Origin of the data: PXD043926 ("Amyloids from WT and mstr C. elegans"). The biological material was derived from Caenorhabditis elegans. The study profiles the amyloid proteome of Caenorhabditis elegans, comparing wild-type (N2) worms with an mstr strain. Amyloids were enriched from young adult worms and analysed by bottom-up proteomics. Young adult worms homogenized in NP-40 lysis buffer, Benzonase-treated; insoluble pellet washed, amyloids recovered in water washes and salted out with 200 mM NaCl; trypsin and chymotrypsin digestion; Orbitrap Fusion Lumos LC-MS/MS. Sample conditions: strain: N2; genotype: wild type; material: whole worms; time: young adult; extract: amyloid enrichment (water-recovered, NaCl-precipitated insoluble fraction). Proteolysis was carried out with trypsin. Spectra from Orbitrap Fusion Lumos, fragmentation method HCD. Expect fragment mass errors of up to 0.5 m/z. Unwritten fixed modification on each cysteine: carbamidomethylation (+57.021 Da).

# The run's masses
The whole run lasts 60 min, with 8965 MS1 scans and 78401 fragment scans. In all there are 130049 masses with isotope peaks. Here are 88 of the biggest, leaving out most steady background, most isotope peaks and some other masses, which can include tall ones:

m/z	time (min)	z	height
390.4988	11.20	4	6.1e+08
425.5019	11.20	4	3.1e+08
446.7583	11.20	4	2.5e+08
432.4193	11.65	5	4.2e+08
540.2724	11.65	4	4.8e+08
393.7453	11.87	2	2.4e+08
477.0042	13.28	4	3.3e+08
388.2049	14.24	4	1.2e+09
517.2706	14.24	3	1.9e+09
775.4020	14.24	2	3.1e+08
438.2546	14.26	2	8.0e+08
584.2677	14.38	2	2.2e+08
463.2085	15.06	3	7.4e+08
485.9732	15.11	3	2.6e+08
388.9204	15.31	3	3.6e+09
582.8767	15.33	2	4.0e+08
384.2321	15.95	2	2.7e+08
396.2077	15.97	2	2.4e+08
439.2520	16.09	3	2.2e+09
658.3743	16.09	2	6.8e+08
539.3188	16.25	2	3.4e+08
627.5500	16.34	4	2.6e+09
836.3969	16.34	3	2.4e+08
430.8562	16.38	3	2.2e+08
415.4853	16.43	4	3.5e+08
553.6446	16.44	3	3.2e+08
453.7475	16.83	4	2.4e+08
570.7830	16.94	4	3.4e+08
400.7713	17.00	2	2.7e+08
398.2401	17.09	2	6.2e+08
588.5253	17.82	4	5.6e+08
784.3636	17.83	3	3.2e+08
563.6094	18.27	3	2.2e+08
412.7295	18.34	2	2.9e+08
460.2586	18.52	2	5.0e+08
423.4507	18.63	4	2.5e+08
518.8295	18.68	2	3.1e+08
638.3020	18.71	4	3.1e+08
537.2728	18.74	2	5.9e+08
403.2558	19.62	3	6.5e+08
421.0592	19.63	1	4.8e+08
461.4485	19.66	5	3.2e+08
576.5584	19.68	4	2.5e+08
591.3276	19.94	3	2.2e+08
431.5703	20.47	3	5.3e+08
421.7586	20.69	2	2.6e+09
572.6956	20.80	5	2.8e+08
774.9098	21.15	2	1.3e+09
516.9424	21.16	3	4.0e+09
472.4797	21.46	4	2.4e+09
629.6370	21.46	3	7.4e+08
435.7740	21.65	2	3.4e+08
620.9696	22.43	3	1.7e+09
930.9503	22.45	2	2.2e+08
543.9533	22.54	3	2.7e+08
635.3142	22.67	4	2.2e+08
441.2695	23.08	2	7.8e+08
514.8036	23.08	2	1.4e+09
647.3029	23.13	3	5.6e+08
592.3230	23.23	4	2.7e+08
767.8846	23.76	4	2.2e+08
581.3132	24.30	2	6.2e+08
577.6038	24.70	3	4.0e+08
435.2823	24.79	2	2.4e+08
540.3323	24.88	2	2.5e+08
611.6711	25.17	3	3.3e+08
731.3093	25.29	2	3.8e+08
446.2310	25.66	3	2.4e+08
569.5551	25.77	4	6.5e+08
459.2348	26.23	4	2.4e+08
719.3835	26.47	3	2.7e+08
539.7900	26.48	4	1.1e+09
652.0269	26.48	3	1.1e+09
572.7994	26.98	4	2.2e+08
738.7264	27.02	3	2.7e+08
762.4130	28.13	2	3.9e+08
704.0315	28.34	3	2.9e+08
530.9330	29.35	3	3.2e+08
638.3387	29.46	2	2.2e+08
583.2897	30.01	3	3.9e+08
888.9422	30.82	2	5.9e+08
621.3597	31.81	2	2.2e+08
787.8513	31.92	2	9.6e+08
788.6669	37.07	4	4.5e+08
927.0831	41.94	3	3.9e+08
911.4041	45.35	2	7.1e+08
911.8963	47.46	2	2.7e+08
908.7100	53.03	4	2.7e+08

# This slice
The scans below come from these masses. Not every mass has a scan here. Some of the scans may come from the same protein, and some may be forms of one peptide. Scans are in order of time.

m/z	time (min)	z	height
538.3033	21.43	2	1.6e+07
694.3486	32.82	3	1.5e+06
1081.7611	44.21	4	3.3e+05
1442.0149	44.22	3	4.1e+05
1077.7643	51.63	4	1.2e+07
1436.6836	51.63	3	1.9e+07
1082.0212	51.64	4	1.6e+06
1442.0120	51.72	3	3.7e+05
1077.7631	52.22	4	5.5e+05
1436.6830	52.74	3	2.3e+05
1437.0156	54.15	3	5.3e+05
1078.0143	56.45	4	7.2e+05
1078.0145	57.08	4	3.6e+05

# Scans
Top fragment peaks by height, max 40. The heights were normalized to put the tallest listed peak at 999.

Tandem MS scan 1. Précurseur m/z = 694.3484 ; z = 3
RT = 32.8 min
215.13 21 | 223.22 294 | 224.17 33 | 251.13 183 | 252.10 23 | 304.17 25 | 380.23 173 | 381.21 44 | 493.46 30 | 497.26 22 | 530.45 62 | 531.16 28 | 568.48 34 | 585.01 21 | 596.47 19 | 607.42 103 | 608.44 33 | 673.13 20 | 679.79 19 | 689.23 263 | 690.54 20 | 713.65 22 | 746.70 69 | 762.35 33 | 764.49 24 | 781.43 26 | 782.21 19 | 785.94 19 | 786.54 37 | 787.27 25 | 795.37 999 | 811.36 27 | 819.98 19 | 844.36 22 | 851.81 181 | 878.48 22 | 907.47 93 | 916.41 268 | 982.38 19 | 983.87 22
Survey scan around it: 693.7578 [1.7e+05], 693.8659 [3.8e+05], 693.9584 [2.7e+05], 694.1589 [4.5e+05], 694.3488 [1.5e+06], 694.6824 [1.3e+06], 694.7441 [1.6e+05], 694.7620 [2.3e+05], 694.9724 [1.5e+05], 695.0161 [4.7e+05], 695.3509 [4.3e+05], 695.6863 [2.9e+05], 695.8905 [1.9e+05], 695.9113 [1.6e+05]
Identified fragments: 223.22 [a2] | 251.13 [b2] | 380.23 [b3] | 381.21 [b3 iso1] | 607.42 [y4] | 608.44 [y4 iso1] | 689.23 [y12(2+)] | 746.70 [y13(2+)] | 795.37 [y14(2+)] | 851.81 [y15(2+)] | 878.48 [y7] | 916.41 [y16(2+)]
Candidates, best first: {"SYELPDGQVITVGN(deam)ERFR": "95%"}

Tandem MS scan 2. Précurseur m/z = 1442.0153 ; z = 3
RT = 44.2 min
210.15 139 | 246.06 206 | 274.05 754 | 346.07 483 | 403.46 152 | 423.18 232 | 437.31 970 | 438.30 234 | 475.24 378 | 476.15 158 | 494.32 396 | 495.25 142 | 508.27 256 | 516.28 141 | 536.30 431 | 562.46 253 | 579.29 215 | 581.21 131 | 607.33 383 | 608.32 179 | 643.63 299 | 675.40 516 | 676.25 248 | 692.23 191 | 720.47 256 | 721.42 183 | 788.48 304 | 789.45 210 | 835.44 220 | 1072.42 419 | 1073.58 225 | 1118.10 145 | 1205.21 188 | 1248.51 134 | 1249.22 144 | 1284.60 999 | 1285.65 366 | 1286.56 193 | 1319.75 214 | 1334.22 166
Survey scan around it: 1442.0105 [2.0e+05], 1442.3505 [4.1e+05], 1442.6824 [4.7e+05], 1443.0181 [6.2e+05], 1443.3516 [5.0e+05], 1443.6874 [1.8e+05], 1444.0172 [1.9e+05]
Identified fragments: 274.05 [b2] | 437.31 [b3] | 438.30 [b3 iso1] | 475.24 [y4] | 476.15 [y4 iso1] | 508.27 [a4 or y9(2+)] | 536.30 [b4] | 579.29 [a5] | 607.33 [b5] | 608.32 [b5 iso1] | 675.40 [y6] | 676.25 [y6 iso1] | 720.47 [b6] | 788.48 [y7] | 835.44 [b7] | 1248.51 [y23(2+)] | 1284.60 [y12] | 1285.65 [y12 iso1]
Candidates, best first: {"LCYVALDFEQEM(ox)ATAASSSSLEKSYELPDGQVITVGNER": "90%"}

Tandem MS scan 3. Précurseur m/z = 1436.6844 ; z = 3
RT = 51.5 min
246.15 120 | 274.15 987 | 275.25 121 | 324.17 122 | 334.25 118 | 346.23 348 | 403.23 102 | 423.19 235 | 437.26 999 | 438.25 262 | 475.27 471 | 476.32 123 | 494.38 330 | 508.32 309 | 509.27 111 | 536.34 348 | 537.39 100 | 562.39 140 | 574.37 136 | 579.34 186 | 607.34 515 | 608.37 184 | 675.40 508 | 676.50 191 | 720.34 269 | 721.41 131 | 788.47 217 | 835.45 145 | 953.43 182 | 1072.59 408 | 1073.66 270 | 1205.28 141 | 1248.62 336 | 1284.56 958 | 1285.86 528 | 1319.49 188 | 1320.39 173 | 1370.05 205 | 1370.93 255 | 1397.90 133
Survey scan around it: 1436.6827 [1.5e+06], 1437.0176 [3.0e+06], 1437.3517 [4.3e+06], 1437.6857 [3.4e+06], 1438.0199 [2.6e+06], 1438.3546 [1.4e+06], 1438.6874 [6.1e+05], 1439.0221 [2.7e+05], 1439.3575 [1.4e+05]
Compared with scan 2, this peptide measures about 15.99 Da lighter. Recurring here: scan 2's b4, b5, b6, b7, y4, y6, y7 and y12.
Identified fragments: 246.15 [a2] | 274.15 [b2] | 437.26 [b3] | 438.25 [b3 iso1] | 475.27 [y4] | 476.32 [y4 iso1] | 508.32 [y9(2+) or a4] | 536.34 [b4] | 537.39 [b4 iso1] | 574.37 [y5] | 579.34 [a5] | 607.34 [b5] | 608.37 [b5 iso1] | 675.40 [y6] | 676.50 [y6 iso1] | 720.34 [b6] | 721.41 [b6 iso1] | 788.47 [y7] | 835.45 [b7] | 1072.59 [y10] | 1073.66 [y10 iso1] | 1284.56 [y12] | 1319.49 [y25(2+)] | 1370.05 [y26(2+)] | 1397.90 [y13]
Candidates, best first: {"LCYVALDFEQEMATAASSSSLEKSYELPDGQVITVGNER": "90%"}

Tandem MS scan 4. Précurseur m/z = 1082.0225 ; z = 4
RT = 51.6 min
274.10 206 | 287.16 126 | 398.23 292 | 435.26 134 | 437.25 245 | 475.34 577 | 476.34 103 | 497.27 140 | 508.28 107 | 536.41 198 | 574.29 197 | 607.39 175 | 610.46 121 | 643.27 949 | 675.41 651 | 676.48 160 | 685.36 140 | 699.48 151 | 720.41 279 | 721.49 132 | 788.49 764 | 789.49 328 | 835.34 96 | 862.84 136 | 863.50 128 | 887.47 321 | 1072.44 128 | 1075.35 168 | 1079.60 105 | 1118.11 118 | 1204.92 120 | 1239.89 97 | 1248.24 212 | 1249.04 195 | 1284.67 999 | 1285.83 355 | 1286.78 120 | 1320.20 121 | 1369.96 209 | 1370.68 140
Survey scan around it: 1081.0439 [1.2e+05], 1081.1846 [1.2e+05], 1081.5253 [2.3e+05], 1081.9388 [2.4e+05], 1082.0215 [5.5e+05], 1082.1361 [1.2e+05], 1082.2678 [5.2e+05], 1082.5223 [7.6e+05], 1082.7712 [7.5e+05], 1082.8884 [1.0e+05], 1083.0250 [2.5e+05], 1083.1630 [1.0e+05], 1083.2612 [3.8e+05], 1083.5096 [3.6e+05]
Identified fragments: 274.10 [b2] | 287.16 [y2-NH3] | 437.25 [b3] | 475.34 [y4] | 476.34 [y4 iso1] | 508.28 [a4 or y9(2+)] | 536.41 [b4] | 574.29 [y5] | 607.39 [b5] | 643.27 [y12(2+)] | 675.41 [y6] | 676.48 [y6 iso1] | 699.48 [y13(2+)] | 720.41 [b6] | 721.49 [b6 iso1] | 788.49 [y7] | 789.49 [y7 iso1] | 835.34 [b7] | 887.47 [y8] | 1204.92 [y22(2+)] | 1248.24 [y23(2+)] | 1284.67 [y12] | 1285.83 [y12 iso1] | 1369.96 [y26(2+)]
Candidates, best first: {"LCYVALDFEQEM(ox)ATAASSSSLEKSYELPDGQVITVGNER at M+1": "85%"}

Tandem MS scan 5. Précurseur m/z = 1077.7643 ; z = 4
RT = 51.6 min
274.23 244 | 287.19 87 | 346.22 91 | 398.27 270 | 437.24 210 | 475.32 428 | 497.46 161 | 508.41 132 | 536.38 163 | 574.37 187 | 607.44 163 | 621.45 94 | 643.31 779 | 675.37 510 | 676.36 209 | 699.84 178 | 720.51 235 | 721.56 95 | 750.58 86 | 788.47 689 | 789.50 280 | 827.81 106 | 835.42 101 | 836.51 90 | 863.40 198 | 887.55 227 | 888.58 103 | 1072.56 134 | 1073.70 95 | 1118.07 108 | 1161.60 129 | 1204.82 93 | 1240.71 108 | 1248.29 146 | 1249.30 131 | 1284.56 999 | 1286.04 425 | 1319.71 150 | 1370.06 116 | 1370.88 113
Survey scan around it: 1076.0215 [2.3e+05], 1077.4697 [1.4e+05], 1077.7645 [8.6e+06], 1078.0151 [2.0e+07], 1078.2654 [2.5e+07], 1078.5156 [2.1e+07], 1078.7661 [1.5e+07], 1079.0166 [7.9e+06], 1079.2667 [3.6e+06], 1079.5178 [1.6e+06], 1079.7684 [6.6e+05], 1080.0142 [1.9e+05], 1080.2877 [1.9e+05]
The same neutral mass as scan 3, at another charge and at about the same time. Shared peaks include scan 3's b7, y4, y5, y6, y7, y10, y12 and y26(2+).
Identified fragments: 274.23 [b2] | 287.19 [y2-NH3] | 437.24 [b3] | 475.32 [y4] | 508.41 [y9(2+) or a4] | 536.38 [b4] | 574.37 [y5] | 607.44 [b5] | 643.31 [y12(2+)] | 675.37 [y6] | 676.36 [y6 iso1] | 720.51 [b6] | 721.56 [b6 iso1] | 750.58 [b12(2+)] | 788.47 [y7] | 789.50 [y7 iso1] | 835.42 [b7] | 887.55 [y8] | 888.58 [y8 iso1] | 1072.56 [y10] | 1073.70 [y10 iso1] | 1118.07 [y20(2+)] | 1204.82 [y22(2+)] | 1248.29 [y23(2+)] | 1284.56 [y12] | 1370.06 [y26(2+)]
Candidates, best first: {"LCYVALDFEQEMATAASSSSLEKSYELPDGQVITVGNER": "99%"}

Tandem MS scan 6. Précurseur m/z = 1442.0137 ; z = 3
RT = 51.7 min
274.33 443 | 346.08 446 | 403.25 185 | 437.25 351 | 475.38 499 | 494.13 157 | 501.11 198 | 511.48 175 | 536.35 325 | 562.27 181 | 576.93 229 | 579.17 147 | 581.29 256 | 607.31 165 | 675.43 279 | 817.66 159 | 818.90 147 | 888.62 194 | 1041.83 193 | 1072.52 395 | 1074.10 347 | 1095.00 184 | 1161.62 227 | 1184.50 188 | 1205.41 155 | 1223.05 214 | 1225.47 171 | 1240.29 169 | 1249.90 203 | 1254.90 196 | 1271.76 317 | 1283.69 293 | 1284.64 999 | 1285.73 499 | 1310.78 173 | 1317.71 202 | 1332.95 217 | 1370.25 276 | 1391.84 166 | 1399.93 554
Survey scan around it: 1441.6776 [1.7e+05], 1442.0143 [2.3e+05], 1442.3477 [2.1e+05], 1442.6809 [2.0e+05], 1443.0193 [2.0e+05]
Same precursor as scan 2, but 8 min later. The peaks in common include that scan's b2, b3, b4, b5, y4, y6 and y12.
Identified fragments: 274.33 [b2] | 437.25 [b3] | 475.38 [y4] | 536.35 [b4] | 607.31 [b5] | 675.43 [y6] | 1072.52 [y10] | 1074.10 [y19(2+)] | 1240.29 [y34(3+)] | 1283.69 [y24(2+)] | 1284.64 [y12] | 1285.73 [y12 iso1] | 1399.93 [b25(2+)]
Candidates, best first: {"LCYVALDFEQEM(ox)ATAASSSSLEKSYELPDGQVITVGNER": "90%"}

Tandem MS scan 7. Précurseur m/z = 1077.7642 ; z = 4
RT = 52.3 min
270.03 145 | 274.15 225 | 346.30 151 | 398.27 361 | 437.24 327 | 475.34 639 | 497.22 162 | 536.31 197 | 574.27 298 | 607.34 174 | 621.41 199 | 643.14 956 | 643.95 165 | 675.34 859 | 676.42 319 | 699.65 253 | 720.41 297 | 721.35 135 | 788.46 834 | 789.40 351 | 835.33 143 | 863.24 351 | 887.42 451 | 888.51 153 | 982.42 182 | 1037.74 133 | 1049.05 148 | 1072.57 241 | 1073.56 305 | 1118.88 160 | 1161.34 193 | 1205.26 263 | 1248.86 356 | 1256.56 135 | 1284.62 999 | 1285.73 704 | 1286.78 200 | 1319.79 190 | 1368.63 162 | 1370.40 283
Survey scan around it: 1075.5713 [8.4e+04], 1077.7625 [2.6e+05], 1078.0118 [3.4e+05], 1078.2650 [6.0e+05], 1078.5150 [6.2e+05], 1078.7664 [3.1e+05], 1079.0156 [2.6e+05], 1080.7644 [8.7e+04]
Same precursor as scan 5. The peaks in common include scan 5's y4, y5, y6, y7, y8, y10, y12 and y12(2+).
Identified fragments: 274.15 [b2] | 437.24 [b3] | 475.34 [y4] | 536.31 [b4] | 574.27 [y5] | 607.34 [b5] | 643.14 [y12(2+)] | 675.34 [y6] | 676.42 [y6 iso1] | 699.65 [y13(2+)] | 720.41 [b6] | 721.35 [b6 iso1] | 788.46 [y7] | 789.40 [y7 iso1] | 835.33 [b7] | 887.42 [y8] | 888.51 [y8 iso1] | 982.42 [b8] | 1072.57 [y10] | 1073.56 [parent-H2O(4+)] | 1161.34 [y21(2+)] | 1284.62 [y12] | 1285.73 [y12 iso1] | 1368.63 [b11]
Candidates, best first: {"LCYVALDFEQEMATAASSSSLEKSYELPDGQVITVGNER": "99%"}

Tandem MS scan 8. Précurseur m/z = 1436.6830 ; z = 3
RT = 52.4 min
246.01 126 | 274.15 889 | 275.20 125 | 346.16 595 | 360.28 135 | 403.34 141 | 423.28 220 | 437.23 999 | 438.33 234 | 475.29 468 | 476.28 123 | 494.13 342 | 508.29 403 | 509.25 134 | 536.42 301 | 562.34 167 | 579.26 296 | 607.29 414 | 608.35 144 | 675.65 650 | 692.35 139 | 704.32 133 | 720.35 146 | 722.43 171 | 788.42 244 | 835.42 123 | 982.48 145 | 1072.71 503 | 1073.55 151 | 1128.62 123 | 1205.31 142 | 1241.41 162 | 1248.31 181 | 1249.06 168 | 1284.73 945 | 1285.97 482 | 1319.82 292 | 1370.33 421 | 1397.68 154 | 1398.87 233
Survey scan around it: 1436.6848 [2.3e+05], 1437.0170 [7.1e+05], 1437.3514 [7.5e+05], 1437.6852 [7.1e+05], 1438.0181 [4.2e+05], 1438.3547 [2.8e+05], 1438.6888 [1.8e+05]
The same neutral mass as scan 7, in a different charge state and at about the same time. Shared peaks include that scan's b6, b7, b8, y4, y6, y7, y10 and y12.
Identified fragments: 274.15 [b2] | 437.23 [b3] | 438.33 [b3 iso1] | 475.29 [y4] | 476.28 [y4 iso1] | 508.29 [y9(2+) or a4] | 536.42 [b4] | 579.26 [a5] | 607.29 [b5] | 608.35 [b5 iso1] | 675.65 [y6] | 692.35 [a6] | 720.35 [b6] | 788.42 [y7] | 835.42 [b7] | 982.48 [b8] | 1072.71 [y10] | 1073.55 [y10 iso1] | 1248.31 [y23(2+)] | 1284.73 [y12] | 1397.68 [y13]
Candidates, best first: {"LCYVALDFEQEMATAASSSSLEKSYELPDGQVITVGNER": "90%"}

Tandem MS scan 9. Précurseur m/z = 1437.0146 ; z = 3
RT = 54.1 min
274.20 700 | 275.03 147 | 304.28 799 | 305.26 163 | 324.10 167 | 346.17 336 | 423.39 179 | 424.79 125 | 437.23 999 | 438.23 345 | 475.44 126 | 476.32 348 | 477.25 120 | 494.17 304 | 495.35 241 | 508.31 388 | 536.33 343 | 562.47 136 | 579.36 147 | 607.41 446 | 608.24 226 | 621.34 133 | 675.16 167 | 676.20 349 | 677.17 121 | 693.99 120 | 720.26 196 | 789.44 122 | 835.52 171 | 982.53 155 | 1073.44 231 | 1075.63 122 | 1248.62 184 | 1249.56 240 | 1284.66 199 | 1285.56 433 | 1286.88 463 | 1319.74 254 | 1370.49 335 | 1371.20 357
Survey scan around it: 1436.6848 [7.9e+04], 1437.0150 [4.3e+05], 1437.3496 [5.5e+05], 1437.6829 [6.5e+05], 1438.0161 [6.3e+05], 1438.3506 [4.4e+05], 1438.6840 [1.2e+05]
Relative to scan 3, this peptide measures about 0.99 Da heavier. Shared peaks include that scan's b2, b3, b4, b5, b6, b7, y25(2+) and y26(2+).
Identified fragments: 274.20 [b2] | 304.28 [y2] | 437.23 [b3] | 438.23 [b3 iso1] | 476.32 [y4] | 477.25 [y4 iso1] | 536.33 [b4] | 579.36 [a5] | 607.41 [b5] | 608.24 [b5 iso1] | 676.20 [y6] | 677.17 [y6 iso1] | 720.26 [b6] | 789.44 [y7] | 835.52 [b7] | 982.53 [b8] | 1073.44 [y10] | 1248.62 [y23(2+)] | 1285.56 [y12] | 1319.74 [y25(2+)] | 1370.49 [y26(2+)]
Candidates, best first: {"LCYVALDFEQEMATAASSSSLEKSYELPDGQVITVGN(deam)ER": "85%"}

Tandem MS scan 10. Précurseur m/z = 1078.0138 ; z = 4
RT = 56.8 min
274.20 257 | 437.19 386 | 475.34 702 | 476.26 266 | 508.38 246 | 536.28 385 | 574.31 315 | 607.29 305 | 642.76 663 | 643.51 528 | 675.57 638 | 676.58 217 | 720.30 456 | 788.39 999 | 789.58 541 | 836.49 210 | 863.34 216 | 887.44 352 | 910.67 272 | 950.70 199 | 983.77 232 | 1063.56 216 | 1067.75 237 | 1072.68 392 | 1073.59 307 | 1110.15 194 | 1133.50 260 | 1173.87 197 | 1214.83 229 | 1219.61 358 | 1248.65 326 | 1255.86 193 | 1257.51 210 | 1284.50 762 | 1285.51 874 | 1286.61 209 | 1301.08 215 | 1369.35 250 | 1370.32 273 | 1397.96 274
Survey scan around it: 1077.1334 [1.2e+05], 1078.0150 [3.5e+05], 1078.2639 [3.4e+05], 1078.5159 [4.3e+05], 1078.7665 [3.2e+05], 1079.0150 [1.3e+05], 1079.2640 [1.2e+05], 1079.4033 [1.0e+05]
Identified fragments: 274.20 [b2] | 437.19 [b3] | 475.34 [y4] | 476.26 [y4 iso1] | 508.38 [y9(2+) or a4] | 536.28 [b4] | 574.31 [y5] | 607.29 [b5] | 642.76 [y12(2+)] | 675.57 [y6] | 676.58 [y6 iso1] | 720.30 [b6] | 788.39 [y7] | 789.58 [y7 iso1] | 836.49 [b14(2+) or y15-H2O(2+)] | 887.44 [y8] | 1072.68 [y10] | 1073.59 [y10 iso1] | 1257.51 [b23-H2O(2+)] | 1284.50 [y12] | 1301.08 [b24-H2O(2+)] | 1397.96 [y13]
Candidates, best first: {"LCYVALDFEQEMATAASSSSLEKSYELPDGQVITVGNER at M+1": "90%"}

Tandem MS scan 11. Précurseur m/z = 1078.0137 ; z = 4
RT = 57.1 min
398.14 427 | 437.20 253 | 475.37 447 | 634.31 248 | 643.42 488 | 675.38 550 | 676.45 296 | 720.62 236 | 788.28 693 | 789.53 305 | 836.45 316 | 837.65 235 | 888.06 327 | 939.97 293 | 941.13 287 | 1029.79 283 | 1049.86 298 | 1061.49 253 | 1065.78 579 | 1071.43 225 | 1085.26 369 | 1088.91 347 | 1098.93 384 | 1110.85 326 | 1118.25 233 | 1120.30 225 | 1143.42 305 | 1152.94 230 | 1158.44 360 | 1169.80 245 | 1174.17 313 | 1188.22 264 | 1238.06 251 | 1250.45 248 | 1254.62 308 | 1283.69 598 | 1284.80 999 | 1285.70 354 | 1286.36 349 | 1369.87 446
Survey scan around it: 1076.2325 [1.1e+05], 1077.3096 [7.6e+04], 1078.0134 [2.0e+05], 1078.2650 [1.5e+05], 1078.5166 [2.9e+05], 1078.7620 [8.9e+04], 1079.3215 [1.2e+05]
Identified fragments: 437.20 [b3] | 475.37 [y4] | 675.38 [y6] | 676.45 [y6 iso1] | 720.62 [b6] | 788.28 [y7] | 1169.80 [y11-H2O] | 1283.69 [y24(2+)] | 1284.80 [y12] | 1285.70 [y12 iso1] | 1369.87 [y26(2+)]
Candidates, best first: {"LCYVALDFEQEMATAASSSSLEKSYELPDGQVITVGNER at M+1": "55%"}

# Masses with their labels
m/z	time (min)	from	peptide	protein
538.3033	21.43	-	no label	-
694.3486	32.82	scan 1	SYELPDGQVITVGN(deam)ERFR	act-4 (or a close relative)
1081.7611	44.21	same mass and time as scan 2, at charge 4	LCYVALDFEQEM(ox)ATAASSSSLEKSYELPDGQVITVGNER	act-4 (or a close relative)
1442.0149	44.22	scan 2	LCYVALDFEQEM(ox)ATAASSSSLEKSYELPDGQVITVGNER	act-4 (or a close relative)
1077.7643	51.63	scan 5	LCYVALDFEQEMATAASSSSLEKSYELPDGQVITVGNER	act-4 (or a close relative)
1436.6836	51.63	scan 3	LCYVALDFEQEMATAASSSSLEKSYELPDGQVITVGNER	act-4 (or a close relative)
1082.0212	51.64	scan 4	LCYVALDFEQEM(ox)ATAASSSSLEKSYELPDGQVITVGNER at M+1	act-4 (or a close relative)
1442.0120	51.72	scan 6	LCYVALDFEQEM(ox)ATAASSSSLEKSYELPDGQVITVGNER	act-4 (or a close relative)
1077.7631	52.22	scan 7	LCYVALDFEQEMATAASSSSLEKSYELPDGQVITVGNER	act-4 (or a close relative)
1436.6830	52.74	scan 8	LCYVALDFEQEMATAASSSSLEKSYELPDGQVITVGNER	act-4 (or a close relative)
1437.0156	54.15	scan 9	LCYVALDFEQEMATAASSSSLEKSYELPDGQVITVGN(deam)ER	act-4 (or a close relative)
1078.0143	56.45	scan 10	LCYVALDFEQEMATAASSSSLEKSYELPDGQVITVGNER at M+1	act-4 (or a close relative)
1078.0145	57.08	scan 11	LCYVALDFEQEMATAASSSSLEKSYELPDGQVITVGNER at M+1 (uncertain)	act-4 (or a close relative), if the peptide is right

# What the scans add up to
- Scans 1, 2, 3, 4, 5, 6, 7, 8, 9 and 10: 2 peptides of Actin-4 (act-4, P10986). These scans cover residues 217-257 of its 376 residues. Each could also come from a close relative. Scan 11 may belong here too.